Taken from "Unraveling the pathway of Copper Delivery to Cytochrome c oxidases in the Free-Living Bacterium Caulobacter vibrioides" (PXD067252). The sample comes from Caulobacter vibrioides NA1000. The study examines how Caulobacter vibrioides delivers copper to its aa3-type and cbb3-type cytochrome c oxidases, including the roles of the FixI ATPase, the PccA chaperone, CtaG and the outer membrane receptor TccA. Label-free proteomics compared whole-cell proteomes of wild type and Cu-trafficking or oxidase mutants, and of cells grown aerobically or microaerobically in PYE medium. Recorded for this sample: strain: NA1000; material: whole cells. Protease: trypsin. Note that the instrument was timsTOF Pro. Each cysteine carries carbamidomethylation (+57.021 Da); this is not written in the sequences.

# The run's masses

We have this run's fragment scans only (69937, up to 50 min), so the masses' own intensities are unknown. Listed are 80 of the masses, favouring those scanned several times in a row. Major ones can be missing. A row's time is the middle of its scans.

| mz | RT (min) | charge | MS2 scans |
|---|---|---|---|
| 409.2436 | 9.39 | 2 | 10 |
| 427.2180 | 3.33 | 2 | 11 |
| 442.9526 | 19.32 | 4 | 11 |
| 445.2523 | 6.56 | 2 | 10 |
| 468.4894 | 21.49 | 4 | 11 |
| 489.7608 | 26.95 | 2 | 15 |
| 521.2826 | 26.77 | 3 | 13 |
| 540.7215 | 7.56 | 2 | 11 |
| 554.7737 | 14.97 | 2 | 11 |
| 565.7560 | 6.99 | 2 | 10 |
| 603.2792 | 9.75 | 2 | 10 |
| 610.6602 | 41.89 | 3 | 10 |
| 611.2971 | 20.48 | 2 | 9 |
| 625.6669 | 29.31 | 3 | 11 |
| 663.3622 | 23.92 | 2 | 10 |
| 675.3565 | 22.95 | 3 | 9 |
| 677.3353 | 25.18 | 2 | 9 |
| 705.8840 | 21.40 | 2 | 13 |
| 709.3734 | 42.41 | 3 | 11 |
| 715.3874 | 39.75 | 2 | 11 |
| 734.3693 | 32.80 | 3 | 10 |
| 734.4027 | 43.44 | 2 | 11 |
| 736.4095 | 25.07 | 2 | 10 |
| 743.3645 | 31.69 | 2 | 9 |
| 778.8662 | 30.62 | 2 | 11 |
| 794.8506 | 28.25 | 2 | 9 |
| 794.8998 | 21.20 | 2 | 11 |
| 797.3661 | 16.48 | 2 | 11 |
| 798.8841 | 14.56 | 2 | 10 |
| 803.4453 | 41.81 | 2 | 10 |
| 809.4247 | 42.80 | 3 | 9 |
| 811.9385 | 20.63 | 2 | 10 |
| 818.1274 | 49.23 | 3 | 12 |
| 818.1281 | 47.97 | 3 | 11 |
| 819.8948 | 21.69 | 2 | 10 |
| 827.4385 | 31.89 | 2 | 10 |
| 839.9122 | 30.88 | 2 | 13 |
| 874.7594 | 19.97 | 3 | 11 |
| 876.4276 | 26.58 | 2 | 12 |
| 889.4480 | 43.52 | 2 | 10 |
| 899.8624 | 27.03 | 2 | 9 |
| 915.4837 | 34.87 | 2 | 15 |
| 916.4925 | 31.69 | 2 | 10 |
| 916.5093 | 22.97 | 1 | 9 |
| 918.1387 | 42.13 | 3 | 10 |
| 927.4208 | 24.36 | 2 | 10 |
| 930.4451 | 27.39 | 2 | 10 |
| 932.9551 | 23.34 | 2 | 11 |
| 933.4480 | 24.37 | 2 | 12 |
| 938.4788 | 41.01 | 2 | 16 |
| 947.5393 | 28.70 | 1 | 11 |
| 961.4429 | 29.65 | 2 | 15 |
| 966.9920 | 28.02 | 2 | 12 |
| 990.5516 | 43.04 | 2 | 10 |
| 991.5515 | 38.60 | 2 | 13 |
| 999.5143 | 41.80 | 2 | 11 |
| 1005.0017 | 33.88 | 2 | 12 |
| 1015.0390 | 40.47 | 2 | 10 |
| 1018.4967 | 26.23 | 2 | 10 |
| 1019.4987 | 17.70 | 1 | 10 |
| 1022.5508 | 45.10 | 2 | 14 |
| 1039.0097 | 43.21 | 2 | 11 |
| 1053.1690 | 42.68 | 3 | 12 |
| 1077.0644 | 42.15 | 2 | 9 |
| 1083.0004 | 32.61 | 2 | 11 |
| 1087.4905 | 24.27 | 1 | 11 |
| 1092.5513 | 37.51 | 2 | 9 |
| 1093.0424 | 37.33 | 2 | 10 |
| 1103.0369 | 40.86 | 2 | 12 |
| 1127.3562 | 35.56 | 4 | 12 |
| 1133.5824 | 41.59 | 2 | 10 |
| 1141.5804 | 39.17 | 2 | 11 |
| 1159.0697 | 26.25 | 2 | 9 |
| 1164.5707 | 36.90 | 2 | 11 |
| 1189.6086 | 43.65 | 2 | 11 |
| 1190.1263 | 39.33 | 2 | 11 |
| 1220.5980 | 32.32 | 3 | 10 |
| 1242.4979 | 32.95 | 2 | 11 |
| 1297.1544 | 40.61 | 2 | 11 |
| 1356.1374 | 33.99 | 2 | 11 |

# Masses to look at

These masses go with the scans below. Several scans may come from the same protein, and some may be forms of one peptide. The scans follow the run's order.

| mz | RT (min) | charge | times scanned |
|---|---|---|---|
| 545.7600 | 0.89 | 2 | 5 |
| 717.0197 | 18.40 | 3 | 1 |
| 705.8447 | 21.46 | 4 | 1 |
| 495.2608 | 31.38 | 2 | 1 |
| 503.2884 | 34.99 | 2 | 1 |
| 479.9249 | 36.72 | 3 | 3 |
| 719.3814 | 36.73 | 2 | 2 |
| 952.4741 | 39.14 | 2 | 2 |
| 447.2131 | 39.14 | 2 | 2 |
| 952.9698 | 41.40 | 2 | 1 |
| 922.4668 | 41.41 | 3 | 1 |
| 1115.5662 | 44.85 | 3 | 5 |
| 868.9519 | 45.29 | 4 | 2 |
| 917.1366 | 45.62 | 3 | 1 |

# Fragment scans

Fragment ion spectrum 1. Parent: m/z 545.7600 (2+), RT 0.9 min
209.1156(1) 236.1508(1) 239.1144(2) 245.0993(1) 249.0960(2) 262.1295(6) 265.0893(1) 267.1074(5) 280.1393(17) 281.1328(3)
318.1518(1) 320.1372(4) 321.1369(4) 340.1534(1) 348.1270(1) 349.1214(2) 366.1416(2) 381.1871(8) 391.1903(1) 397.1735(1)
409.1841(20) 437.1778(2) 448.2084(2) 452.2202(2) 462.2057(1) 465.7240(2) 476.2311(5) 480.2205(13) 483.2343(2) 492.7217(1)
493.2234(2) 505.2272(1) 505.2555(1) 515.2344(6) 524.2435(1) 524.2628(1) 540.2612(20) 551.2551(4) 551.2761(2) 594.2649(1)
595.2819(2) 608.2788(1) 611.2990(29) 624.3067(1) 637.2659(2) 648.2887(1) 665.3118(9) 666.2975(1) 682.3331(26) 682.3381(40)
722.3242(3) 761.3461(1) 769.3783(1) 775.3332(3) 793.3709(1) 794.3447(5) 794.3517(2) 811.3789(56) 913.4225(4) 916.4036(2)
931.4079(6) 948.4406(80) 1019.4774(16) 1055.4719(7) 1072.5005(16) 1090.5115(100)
Peptide candidates: {"AAHEAAGNGHR": 0.99}
Source protein: Probable glycine dehydrogenase (decarboxylating) subunit 2 (gcvPB, Q9A354)
Assignments:
  239.11 int. HE-CO
  249.10 int. HE-H2O
  262.13 b3-H2O
  267.11 int. HE
  280.14 b3
  381.19 a4
  409.18 b4
  462.21 b5-H2O
  465.72 y9-H2O++
  480.22 b5
  483.23 y4
  540.26 y5
  551.26 b6
  594.26 y6-NH3
  608.28 b7
  611.30 y6
  665.31 y7-NH3
  682.34 y7
  722.32 b8
  793.37 y8-H2O
  794.35 y8-NH3
  811.38 y8
  916.40 b10
  931.41 y9-NH3
  948.44 y9
  1019.48 y10
  1090.51 precursor

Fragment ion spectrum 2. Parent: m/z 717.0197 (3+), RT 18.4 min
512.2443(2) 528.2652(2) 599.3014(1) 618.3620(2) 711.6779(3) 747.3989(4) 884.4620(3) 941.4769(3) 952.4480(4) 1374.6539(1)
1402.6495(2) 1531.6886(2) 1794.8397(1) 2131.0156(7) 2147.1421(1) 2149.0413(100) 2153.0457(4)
Peptide candidates: {"PTRPEAANDAANGHETLTGAR": 0.90}
Source protein: Probable glycine dehydrogenase (decarboxylating) subunit 2 (gcvPB, Q9A354)
Assignments:
  512.24 b10++
  528.27 y10++
  599.30 y12++
  618.36 y6
  747.40 y7
  884.46 y8
  941.48 y9
  952.45 b9
  1374.65 a14
  1402.65 b14
  1531.69 b15
  1794.84 y18
  2149.04 precursor

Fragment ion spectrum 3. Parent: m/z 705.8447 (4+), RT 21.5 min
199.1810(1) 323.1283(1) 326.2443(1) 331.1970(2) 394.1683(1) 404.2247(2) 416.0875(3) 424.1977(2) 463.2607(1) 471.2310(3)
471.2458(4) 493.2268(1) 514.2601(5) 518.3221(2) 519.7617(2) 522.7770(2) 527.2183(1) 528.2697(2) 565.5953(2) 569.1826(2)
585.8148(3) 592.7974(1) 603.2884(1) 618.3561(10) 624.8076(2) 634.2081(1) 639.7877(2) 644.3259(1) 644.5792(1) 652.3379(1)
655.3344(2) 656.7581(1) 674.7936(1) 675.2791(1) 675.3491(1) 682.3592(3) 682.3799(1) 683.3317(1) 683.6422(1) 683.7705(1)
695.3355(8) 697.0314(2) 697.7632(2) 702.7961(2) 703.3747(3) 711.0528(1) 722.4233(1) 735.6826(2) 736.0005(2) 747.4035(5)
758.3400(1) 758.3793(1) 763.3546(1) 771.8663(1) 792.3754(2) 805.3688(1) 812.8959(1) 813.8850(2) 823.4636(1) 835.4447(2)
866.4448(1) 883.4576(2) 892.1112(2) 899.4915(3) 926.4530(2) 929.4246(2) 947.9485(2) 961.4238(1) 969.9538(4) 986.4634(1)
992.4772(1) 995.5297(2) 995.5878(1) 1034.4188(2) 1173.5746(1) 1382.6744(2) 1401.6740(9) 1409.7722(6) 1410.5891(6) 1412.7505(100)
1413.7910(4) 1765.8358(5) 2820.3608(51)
Compared with scan 2, this peptide measures about 671.31 Da heavier. The peaks in common include scan 2's y6, y7 and y10++.
Peptide candidates: {"MNNVGRPTRPEAANDAANGHETLTGAR": 0.60}
Source protein: Probable glycine dehydrogenase (decarboxylating) subunit 2 (gcvPB, Q9A354), if the peptide is right
Assignments:
  404.22 y4
  471.25 y9++
  519.76 y10-NH3++
  528.27 y10++
  565.60 b16+++
  618.36 y6
  747.40 y7
  866.44 y8-H2O
  1765.84 b17
  2820.36 precursor
Probable co-eluting peptide: IIVVGHTDTSGSPK, charge 2, m/z 705.88; its peaks: b3 326.24, y3 331.20, y8 792.38, y9 929.42

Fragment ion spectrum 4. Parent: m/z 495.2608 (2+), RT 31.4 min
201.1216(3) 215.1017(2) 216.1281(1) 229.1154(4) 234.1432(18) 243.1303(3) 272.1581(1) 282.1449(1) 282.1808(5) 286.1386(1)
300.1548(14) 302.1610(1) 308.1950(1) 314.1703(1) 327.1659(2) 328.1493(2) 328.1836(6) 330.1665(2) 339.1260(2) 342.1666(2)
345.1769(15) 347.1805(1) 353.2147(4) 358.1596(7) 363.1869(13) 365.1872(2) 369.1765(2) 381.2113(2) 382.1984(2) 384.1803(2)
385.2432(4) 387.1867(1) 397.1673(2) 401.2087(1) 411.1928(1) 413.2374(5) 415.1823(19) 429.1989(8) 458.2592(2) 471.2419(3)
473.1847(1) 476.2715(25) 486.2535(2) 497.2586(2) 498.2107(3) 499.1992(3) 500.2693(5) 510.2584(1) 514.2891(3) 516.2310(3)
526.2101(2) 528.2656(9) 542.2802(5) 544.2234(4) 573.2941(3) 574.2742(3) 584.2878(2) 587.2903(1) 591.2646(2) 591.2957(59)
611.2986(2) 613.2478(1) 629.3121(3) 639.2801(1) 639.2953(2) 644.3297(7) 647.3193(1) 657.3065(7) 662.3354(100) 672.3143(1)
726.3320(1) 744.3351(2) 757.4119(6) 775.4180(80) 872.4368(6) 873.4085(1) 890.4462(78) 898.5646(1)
Peptide candidates: {"VDLADLESK": 0.99}
Source protein: Probable glycine dehydrogenase (decarboxylating) subunit 2 (gcvPB, Q9A354)
Assignments:
  215.10 b2
  234.14 y2
  300.15 int. DLA
  328.18 b3
  330.17 int. LES
  345.18 y3-H2O
  358.16 int. DLE
  363.19 y3
  381.21 b4-H2O
  413.24 int. LADL
  415.18 int. DLAD
  429.20 int. ADLE
  458.26 y4-H2O
  476.27 y4
  486.25 precursor-H2O++
  573.29 y5-H2O
  574.27 y5-NH3
  591.30 y5
  644.33 y6-H2O
  662.34 y6
  757.41 y7-H2O
  775.42 y7
  872.44 y8-H2O
  873.41 y8-NH3
  890.45 y8

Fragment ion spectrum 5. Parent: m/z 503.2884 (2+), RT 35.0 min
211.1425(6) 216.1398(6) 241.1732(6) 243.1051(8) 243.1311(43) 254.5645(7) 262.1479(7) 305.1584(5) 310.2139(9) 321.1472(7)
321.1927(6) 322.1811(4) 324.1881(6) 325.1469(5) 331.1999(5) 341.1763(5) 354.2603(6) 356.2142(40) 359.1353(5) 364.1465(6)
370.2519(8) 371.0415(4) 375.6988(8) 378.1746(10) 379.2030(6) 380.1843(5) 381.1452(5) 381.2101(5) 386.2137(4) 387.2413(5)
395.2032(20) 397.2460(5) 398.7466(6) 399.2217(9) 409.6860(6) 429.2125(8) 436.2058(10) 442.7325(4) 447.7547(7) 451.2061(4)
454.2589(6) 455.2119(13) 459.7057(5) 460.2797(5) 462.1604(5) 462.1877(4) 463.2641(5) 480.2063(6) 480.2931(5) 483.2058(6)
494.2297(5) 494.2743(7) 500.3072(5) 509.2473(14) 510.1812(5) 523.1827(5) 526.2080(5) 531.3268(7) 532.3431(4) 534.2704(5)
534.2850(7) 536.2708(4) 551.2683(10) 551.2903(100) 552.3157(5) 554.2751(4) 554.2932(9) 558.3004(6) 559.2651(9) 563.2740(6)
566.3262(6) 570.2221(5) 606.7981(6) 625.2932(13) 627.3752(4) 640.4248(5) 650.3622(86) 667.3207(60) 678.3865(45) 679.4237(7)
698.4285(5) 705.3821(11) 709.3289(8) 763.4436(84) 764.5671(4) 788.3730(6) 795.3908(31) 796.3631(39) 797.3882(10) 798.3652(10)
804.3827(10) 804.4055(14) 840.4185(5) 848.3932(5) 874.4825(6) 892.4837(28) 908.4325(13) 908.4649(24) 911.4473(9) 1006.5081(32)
Peptide candidates: no reliable match

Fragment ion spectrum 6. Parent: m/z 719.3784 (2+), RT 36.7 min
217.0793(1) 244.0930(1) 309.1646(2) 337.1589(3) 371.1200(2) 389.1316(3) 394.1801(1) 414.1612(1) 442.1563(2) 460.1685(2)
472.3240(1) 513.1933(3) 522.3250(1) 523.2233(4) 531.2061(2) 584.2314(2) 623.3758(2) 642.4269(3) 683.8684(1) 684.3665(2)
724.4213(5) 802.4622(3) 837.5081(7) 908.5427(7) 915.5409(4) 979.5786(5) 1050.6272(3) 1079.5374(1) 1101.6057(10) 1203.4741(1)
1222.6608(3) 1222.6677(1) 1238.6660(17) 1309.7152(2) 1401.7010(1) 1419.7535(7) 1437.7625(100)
Peptide candidates: {"AGAHGELCGLLAIR": 0.90}
Source protein: Probable glycine dehydrogenase (decarboxylating) subunit 2 (gcvPB, Q9A354)
Assignments:
  309.16 a4
  337.16 b4
  394.18 b5
  472.32 y4
  523.22 b6
  642.43 y6
  683.87 y13++
  684.37 y13++ isotope
  802.46 y7
  915.54 y8
  1079.54 b11
  1101.61 y10
  1238.67 y11
  1309.72 y12
  1437.76 precursor

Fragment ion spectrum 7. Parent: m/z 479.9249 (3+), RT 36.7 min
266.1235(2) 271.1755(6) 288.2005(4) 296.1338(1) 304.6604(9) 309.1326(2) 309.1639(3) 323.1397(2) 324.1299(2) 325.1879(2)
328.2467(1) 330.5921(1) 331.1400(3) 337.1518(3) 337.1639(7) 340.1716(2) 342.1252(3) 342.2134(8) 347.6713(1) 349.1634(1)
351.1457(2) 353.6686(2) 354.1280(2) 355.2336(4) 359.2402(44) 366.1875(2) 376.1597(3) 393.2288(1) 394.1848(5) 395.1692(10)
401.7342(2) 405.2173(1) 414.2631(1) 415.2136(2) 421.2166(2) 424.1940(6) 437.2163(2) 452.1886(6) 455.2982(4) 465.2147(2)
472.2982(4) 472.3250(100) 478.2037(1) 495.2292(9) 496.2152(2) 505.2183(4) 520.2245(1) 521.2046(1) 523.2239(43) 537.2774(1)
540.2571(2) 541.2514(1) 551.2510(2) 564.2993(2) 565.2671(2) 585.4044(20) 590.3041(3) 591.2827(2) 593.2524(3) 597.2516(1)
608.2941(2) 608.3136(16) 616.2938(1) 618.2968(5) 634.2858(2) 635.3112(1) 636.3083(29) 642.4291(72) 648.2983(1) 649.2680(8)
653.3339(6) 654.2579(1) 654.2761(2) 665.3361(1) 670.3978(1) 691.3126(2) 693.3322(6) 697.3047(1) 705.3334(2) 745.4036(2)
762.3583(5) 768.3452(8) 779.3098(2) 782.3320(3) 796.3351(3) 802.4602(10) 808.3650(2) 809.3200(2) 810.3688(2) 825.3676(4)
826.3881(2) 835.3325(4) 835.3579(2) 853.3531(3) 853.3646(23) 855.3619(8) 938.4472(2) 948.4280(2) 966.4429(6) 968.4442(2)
The same neutral mass as scan 6, in a different charge state and at about the same time. Recurring here: that scan's b4, b5, b6, y4, y6 and y7.
Peptide candidates: {"AGAHGELCGLLAIR": 0.99}
Source protein: Probable glycine dehydrogenase (decarboxylating) subunit 2 (gcvPB, Q9A354)
Assignments:
  266.12 int. GAH
  271.18 y2-NH3
  288.20 y2
  309.16 a4
  324.13 int. HGE
  337.16 b4
  342.21 y3-NH3
  355.23 int. GLLA
  359.24 y3
  366.19 a5
  394.18 b5
  395.17 int. AHGE
  401.73 y7++
  437.22 int. HGEL
  455.30 y4-NH3
  472.33 y4
  495.23 a6
  505.22 b6-H2O
  523.22 b6
  585.40 y5
  608.31 a7
  618.30 b7-H2O
  636.31 b7
  642.43 y6
  768.35 a8
  796.34 b8
  802.46 y7
  825.37 a9
  835.36 b9-H2O
  853.36 b9
  938.45 a10
  948.43 b10-H2O
  966.44 b10

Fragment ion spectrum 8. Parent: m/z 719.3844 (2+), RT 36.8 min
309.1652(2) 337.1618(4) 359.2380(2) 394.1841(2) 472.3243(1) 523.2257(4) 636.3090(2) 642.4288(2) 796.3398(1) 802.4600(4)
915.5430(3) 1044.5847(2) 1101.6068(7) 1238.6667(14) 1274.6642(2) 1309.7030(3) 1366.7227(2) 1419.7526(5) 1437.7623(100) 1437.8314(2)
The same neutral mass as scan 7, in a different charge state and at about the same time. Shared peaks include that scan's b5, b6, b7, b8, y3, y4, y6 and y7.
Peptide candidates: {"AGAHGELCGLLAIR": 0.99}
Source protein: Probable glycine dehydrogenase (decarboxylating) subunit 2 (gcvPB, Q9A354)
Assignments:
  309.17 a4
  337.16 b4
  359.24 y3
  394.18 b5
  472.32 y4
  523.23 b6
  636.31 b7
  642.43 y6
  796.34 b8
  802.46 y7
  915.54 y8
  1044.58 y9
  1101.61 y10
  1238.67 y11
  1309.70 y12
  1366.72 y13
  1437.76 precursor

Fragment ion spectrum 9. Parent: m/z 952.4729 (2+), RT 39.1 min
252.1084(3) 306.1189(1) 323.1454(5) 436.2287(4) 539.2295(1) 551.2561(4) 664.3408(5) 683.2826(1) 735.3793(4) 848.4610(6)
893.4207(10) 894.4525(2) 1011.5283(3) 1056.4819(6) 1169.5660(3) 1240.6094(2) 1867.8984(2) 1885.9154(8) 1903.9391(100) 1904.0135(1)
Peptide candidates: {"NHAIDLALYPLGSCTMK": 0.99}
Source protein: Probable glycine dehydrogenase (decarboxylating) subunit 2 (gcvPB, Q9A354)
Assignments:
  252.11 b2
  306.12 b3-NH3
  323.15 b3
  436.23 b4
  539.23 y4
  551.26 b5
  664.34 b6
  683.28 y6
  735.38 b7
  848.46 b8
  893.42 y8
  1011.53 b9
  1056.48 y9
  1169.57 y10
  1240.61 y11
  1903.94 precursor

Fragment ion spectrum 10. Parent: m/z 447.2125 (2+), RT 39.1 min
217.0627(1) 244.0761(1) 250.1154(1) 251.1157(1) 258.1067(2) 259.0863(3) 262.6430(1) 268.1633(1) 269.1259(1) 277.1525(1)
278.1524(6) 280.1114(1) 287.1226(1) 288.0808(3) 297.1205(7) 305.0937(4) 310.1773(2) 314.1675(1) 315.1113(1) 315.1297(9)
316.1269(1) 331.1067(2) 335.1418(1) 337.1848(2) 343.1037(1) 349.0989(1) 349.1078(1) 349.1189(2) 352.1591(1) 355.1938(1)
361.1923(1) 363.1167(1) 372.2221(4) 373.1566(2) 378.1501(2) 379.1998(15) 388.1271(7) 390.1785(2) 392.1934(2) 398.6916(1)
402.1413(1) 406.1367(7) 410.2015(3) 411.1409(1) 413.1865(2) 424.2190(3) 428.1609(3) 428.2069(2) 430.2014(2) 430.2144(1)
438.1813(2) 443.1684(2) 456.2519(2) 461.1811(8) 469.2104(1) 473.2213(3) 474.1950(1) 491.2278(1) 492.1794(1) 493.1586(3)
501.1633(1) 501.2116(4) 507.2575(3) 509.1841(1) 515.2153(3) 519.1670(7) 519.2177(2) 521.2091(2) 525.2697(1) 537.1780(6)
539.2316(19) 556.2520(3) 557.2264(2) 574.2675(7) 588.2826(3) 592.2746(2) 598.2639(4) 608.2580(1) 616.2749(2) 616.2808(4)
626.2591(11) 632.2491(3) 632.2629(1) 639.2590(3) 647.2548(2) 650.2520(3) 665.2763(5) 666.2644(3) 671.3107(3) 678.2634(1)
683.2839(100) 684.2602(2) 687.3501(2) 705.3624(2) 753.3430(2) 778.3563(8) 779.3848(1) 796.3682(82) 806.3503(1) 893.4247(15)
Peptide candidates: {"PLGSCTMK": 0.99}
Source protein: Probable glycine dehydrogenase (decarboxylating) subunit 2 (gcvPB, Q9A354)
Assignments:
  268.16 b3
  278.15 y2
  331.11 int. SCT-H2O
  337.18 b4-H2O
  349.12 int. SCT
  355.19 b4
  361.19 y3-H2O
  379.20 y3
  390.18 y7-NH3++
  398.69 y7++
  406.14 int. GSCT
  539.23 y4
  588.28 a6
  598.26 b6-H2O
  608.26 y5-H2O
  616.27 b6
  626.26 y5
  665.28 y6-H2O
  666.26 y6-NH3
  683.28 y6
  778.36 y7-H2O
  796.37 y7
  893.42 precursor

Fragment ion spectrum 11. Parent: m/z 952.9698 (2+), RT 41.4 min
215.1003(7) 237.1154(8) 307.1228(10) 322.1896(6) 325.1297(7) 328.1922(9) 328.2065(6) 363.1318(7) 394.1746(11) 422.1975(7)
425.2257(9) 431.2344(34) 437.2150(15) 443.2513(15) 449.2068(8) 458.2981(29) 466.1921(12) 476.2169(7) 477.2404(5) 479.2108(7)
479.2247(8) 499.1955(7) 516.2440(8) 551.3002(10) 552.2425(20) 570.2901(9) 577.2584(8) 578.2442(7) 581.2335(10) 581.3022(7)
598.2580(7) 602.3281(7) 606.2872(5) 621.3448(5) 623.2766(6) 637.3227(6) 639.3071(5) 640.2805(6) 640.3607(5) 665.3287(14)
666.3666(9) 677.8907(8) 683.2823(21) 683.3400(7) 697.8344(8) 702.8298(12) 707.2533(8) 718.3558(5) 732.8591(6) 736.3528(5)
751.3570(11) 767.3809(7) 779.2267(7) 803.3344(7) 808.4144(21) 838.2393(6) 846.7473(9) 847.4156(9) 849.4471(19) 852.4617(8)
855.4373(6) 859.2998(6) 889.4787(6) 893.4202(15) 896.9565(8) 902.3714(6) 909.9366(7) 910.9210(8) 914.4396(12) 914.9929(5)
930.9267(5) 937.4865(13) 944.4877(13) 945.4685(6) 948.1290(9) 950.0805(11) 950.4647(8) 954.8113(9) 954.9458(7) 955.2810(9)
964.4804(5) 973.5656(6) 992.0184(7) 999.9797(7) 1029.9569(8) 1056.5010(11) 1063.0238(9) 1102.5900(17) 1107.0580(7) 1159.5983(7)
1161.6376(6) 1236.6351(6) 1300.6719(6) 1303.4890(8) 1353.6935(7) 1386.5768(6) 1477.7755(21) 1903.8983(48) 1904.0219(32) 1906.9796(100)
Relative to scan 9, this peptide measures about 0.99 Da heavier. Shared peaks include scan 9's y6, y8 and y9. Moved by the same mass: that scan's b4 to 437.22, b5 to 552.24, b6 to 665.33, b8 to 849.45.
Peptide candidates: {"N[Deamidated]HAIDLALYPLGSCTMK": 0.75}
Source protein: Probable glycine dehydrogenase (decarboxylating) subunit 2 (gcvPB, Q9A354), if the peptide is right
Assignments:
  425.23 b8++
  437.22 b4
  552.24 b5
  665.33 b6
  683.28 y6
  718.36 b7-H2O
  736.35 b7
  849.45 b8
  893.42 y8
  1056.50 y9
  1353.69 y12

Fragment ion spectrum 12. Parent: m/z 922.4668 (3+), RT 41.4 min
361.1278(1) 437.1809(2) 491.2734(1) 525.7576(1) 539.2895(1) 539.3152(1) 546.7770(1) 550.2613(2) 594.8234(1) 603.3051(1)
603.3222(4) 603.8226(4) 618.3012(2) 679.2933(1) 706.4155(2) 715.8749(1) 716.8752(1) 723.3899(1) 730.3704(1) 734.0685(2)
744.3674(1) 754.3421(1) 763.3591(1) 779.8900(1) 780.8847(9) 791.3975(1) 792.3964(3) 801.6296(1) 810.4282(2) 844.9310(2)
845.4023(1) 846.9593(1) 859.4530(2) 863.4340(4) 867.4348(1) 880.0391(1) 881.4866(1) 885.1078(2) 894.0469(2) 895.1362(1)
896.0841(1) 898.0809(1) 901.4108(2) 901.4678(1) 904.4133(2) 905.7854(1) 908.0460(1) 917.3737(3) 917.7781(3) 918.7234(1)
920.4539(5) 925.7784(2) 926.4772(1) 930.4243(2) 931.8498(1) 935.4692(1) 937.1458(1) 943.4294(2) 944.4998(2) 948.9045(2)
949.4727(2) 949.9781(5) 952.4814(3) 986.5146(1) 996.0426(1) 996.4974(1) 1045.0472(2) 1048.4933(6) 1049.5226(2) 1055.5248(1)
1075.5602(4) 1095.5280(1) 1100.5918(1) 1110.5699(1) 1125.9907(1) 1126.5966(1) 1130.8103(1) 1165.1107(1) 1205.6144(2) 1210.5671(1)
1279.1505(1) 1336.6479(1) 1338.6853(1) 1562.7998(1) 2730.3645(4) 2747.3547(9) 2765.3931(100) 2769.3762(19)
Peptide candidates: {"LPGFSDIHPLQPQSTVQGALELM[Oxidation]DR": 0.99}
Source protein: Probable glycine dehydrogenase (decarboxylating) subunit 2 (gcvPB, Q9A354)
Assignments:
  437.18 y3
  539.29 b10++
  550.26 y4
  603.32 b11++
  603.82 b11++ isotope
  715.87 b13++
  730.37 b7
  780.88 y14++
  792.40 y6
  844.93 y15++
  845.40 y7-H2O
  859.45 b16++
  863.43 y7
  867.43 b8
  901.47 y16++
  920.45 y8
  949.98 y17++
  1048.49 y9
  1165.11 b22++
  1205.61 b11
  2765.39 precursor

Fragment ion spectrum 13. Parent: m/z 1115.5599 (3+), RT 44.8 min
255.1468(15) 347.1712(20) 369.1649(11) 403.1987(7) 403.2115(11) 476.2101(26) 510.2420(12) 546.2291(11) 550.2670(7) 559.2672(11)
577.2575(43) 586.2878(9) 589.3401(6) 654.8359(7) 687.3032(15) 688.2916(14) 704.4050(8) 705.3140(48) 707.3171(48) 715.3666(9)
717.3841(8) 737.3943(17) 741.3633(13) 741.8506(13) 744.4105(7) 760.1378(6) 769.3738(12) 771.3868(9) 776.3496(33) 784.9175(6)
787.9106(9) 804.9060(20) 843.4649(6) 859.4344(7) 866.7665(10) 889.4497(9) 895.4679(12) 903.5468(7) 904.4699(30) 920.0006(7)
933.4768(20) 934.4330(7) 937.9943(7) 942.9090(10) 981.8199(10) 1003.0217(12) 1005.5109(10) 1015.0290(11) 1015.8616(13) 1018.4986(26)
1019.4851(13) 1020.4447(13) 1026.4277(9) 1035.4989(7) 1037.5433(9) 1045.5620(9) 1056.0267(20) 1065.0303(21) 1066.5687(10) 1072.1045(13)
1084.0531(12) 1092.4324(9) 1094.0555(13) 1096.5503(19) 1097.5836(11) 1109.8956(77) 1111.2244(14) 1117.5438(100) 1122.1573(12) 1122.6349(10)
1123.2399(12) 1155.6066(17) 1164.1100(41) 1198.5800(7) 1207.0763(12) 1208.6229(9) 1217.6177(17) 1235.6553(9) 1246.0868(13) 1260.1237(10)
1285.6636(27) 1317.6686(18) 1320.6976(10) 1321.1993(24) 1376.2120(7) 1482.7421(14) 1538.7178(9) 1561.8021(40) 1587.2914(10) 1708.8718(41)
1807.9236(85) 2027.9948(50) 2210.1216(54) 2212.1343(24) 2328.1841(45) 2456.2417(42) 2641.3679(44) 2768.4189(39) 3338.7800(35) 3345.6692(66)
Peptide candidates: {"TVLAPTSAHGTNPATAAFVGYTVVEIAQTEDGR": 0.90}
Source protein: Probable glycine dehydrogenase (decarboxylating) subunit 2 (gcvPB, Q9A354)
Assignments:
  347.17 y3
  476.21 y4
  550.27 y10-H2O++
  559.27 y10++
  577.26 y5
  687.30 y6-H2O
  688.29 y6-NH3
  705.31 y6
  769.37 y14++
  776.35 y7
  889.45 y8
  895.47 b19-H2O++
  904.47 b19++
  1005.51 b21-H2O++
  1018.50 y9
  1056.03 b22-H2O++
  1065.03 b22++
  1109.90 precursor-NH3+++
  1117.54 y10
  1155.61 b24-NH3++
  1164.11 b24++
  1317.67 y12
  1320.70 b27++
  1321.20 b27++ isotope
  1376.21 b28-NH3++
  1561.80 b17
  1708.87 b18
  1807.92 b19
  2027.99 b21
  2210.12 b23-H2O
  2456.24 b25
  2768.42 b28

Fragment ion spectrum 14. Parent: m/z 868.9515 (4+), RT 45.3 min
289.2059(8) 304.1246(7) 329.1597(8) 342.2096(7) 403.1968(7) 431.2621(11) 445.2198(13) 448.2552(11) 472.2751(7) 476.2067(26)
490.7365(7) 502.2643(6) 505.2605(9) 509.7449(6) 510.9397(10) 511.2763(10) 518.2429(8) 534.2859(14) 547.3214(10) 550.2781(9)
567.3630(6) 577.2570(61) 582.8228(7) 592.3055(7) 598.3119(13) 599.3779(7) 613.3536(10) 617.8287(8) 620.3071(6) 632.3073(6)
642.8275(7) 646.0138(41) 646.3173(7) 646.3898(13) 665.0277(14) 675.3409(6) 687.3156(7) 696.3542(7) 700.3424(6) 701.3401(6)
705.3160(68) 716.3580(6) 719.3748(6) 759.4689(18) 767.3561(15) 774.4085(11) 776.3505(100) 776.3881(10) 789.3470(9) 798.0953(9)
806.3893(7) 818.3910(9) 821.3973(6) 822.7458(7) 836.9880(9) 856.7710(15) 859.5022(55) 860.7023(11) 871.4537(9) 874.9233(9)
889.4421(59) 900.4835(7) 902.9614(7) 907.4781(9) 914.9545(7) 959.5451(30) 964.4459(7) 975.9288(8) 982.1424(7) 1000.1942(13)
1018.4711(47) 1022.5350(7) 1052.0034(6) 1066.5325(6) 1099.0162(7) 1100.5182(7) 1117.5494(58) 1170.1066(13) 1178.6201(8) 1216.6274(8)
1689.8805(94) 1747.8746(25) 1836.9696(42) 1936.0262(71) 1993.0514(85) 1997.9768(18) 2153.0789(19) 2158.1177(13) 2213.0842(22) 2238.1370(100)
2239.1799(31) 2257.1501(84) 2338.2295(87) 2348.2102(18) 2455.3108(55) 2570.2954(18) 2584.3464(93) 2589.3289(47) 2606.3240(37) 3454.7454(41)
Compared with scan 13, the neutral mass is about 128.12 Da heavier. The peaks in common include that scan's y4, y5, y6, y7, y8 and y10. Shifted by that mass: scan 13's b18 to 1836.97 (b19 here), b19 to 1936.03 (b20 here), b25 to 2584.35 (b26 here).
Peptide candidates: {"KTVLAPTSAHGTNPATAAFVGYTVVEIAQTEDGR": 0.90}
Source protein: Probable glycine dehydrogenase (decarboxylating) subunit 2 (gcvPB, Q9A354)
Assignments:
  329.16 y3-H2O
  445.22 y8++
  476.21 y4
  509.74 y9++
  550.28 y10-H2O++
  577.26 y5
  582.82 b12++
  646.01 b20+++
  665.03 b21+++
  687.32 y6-H2O
  705.32 y6
  719.37 b22+++
  774.41 b16++
  776.35 y7
  889.44 y8
  1018.47 y9
  1100.52 y10-NH3
  1117.55 y10
  1170.11 b24-NH3++
  1178.62 b24++
  1216.63 y11
  1689.88 b18
  1836.97 b19
  1936.03 b20
  1993.05 b21
  2239.18 b23-H2O
  2257.15 b23
  2338.23 b24-H2O
  2455.31 b25
  2584.35 b26

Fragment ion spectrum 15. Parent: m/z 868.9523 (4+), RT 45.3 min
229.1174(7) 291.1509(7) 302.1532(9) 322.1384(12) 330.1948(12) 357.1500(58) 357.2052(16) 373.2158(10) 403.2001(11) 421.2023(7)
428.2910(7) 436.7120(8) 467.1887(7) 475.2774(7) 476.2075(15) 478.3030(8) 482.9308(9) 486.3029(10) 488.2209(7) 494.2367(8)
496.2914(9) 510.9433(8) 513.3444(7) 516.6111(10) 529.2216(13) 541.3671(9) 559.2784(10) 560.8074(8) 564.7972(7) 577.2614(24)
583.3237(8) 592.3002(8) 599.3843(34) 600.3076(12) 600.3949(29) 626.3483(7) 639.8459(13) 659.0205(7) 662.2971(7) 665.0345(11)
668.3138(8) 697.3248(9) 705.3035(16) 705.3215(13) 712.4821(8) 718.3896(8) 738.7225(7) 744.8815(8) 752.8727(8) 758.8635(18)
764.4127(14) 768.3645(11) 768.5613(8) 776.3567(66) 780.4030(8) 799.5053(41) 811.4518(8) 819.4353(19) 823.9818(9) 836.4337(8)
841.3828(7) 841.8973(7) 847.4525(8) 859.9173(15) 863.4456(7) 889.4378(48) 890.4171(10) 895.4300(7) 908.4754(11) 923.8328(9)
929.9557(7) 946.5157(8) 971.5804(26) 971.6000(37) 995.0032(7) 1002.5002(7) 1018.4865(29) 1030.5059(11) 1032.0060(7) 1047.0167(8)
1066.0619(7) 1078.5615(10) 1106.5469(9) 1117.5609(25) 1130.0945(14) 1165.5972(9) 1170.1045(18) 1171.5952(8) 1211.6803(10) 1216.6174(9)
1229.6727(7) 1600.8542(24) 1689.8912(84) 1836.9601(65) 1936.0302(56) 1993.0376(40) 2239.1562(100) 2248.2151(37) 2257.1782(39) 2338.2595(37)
Same precursor as scan 14 and at about the same time. The peaks in common include that scan's y4, y5, y6, y7, y8, y9, y10 and y11.
Peptide candidates: {"KTVLAPTSAHGTNPATAAFVGYTVVEIAQTEDGR": 0.99}
Source protein: Probable glycine dehydrogenase (decarboxylating) subunit 2 (gcvPB, Q9A354)
Assignments:
  229.12 int. VE
  322.14 int. GYT
  436.71 y8-NH3++
  476.21 y4
  482.93 b15+++
  494.24 int. PTSAH
  513.34 b5
  516.61 b16+++
  559.28 y10++
  577.26 y5
  600.31 y11-NH3++
  639.85 b13++
  665.03 b21+++
  705.32 y6
  776.36 y7
  836.43 b18-H2O++
  889.44 y8
  1018.49 y9
  1078.56 b22++
  1117.56 y10
  1170.10 b24-NH3++
  1216.62 y11
  1600.85 b17-H2O
  1689.89 b18
  1836.96 b19
  1936.03 b20
  1993.04 b21
  2239.16 b23-H2O
  2257.18 b23
  2338.26 b24-H2O
Probable co-eluting peptide: NAGNPFLKPEESYSVTASLIITPR, charge 3, m/z 868.79; its peaks: b4 357.15, y4 486.30, y7 799.51, y20 2248.22

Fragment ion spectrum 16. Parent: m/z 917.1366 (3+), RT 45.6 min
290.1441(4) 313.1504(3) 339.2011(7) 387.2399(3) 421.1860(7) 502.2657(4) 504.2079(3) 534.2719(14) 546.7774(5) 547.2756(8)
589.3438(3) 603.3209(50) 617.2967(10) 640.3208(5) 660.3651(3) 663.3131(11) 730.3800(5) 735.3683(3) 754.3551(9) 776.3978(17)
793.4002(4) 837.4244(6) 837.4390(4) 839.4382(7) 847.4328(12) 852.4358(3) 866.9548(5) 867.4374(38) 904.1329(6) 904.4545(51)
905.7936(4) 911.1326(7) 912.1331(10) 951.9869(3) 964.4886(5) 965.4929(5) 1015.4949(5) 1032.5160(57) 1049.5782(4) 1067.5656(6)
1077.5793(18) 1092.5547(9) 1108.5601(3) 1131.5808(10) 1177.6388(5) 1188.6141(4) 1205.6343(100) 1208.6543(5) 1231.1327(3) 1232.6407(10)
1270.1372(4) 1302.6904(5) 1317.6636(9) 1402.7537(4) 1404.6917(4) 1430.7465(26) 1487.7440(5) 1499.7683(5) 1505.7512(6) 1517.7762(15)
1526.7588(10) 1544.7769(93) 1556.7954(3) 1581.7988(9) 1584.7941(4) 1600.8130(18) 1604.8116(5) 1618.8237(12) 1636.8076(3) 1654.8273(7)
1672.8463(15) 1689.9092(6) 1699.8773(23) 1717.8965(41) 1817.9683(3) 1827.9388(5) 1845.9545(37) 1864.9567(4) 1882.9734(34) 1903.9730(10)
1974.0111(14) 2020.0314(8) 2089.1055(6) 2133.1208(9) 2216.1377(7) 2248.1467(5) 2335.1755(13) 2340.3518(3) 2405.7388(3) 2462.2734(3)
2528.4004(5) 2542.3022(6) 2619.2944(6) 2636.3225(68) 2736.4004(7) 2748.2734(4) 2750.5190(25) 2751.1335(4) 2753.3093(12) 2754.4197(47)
Relative to scan 12, this peptide measures about 15.99 Da lighter. Recurring here: that scan's b7, b8, b11 and b11++. Moved by the same mass: scan 12's y3 to 421.19, y4 to 534.27, y6 to 776.40, y7 to 847.43, y8 to 904.45.
Peptide candidates: {"LPGFSDIHPLQPQSTVQGALELMDR": 0.99}
Source protein: Probable glycine dehydrogenase (decarboxylating) subunit 2 (gcvPB, Q9A354)
Assignments:
  290.14 y2
  313.15 int. PQS
  339.20 int. PLQ
  421.19 y3
  502.27 b5
  504.21 int. PGFSD
  534.27 y4
  603.32 b11++
  617.30 b6
  663.31 y5
  730.38 b7
  776.40 y6
  839.44 a8
  847.43 y7
  867.44 b8
  904.45 y8
  911.13 precursor-H2O+++
  951.99 b18++
  964.49 b9
  965.49 b9 isotope
  1015.49 y9-NH3
  1032.52 y9
  1049.58 a10
  1077.58 b10
  1131.58 y10
  1177.64 a11
  1188.61 b11-NH3
  1205.63 b11
  1232.64 y11
  1270.14 y23++
  1302.69 b12
  1402.75 a13
  1430.75 b13
  1499.77 b14-H2O
  1517.78 b14
  1526.76 y14-H2O
  1544.78 y14
  1600.81 b15-H2O
  1618.82 b15
  1654.83 y15-H2O
  1672.85 y15
  1689.91 a16
  1699.88 b16-H2O
  1717.90 b16
  1817.97 a17
  1827.94 b17-H2O
  1845.95 b17
  1864.96 y17-H2O
  1882.97 y17
  1974.01 b19
  2020.03 y18
  2133.12 y19
  2216.14 b21
  2248.15 y20
  2335.18 y21
  2619.29 y24-NH3
  2636.32 y24

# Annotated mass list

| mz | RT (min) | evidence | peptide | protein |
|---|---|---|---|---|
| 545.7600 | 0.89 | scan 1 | AAHEAAGNGHR | gcvPB |
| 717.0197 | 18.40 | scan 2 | PTRPEAANDAANGHETLTGAR | gcvPB |
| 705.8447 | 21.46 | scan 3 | MNNVGRPTRPEAANDAANGHETLTGAR (uncertain) | gcvPB, if the peptide is right |
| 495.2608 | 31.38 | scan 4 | VDLADLESK | gcvPB |
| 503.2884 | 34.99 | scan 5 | no label | - |
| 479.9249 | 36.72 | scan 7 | AGAHGELCGLLAIR | gcvPB |
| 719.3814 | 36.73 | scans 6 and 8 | AGAHGELCGLLAIR | gcvPB |
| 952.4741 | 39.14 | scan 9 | NHAIDLALYPLGSCTMK | gcvPB |
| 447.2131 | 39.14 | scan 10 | PLGSCTMK | gcvPB |
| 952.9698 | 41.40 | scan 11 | N[Deamidated]HAIDLALYPLGSCTMK (uncertain) | gcvPB, if the peptide is right |
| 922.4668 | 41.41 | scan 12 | LPGFSDIHPLQPQSTVQGALELM[Oxidation]DR | gcvPB |
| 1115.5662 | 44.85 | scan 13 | TVLAPTSAHGTNPATAAFVGYTVVEIAQTEDGR | gcvPB |
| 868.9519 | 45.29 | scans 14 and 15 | KTVLAPTSAHGTNPATAAFVGYTVVEIAQTEDGR | gcvPB |
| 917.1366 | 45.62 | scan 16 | LPGFSDIHPLQPQSTVQGALELMDR | gcvPB |

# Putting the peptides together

- Scans 1, 2, 4, 6, 7, 8, 9, 10, 12, 13, 14, 15 and 16: 9 peptides of Probable glycine dehydrogenase (decarboxylating) subunit 2 (gcvPB, Q9A354). These scans cover residues 7-27, 90-106, 118-142 and 162-229 of its 524 residues. Scans 3 and 11 may belong here too.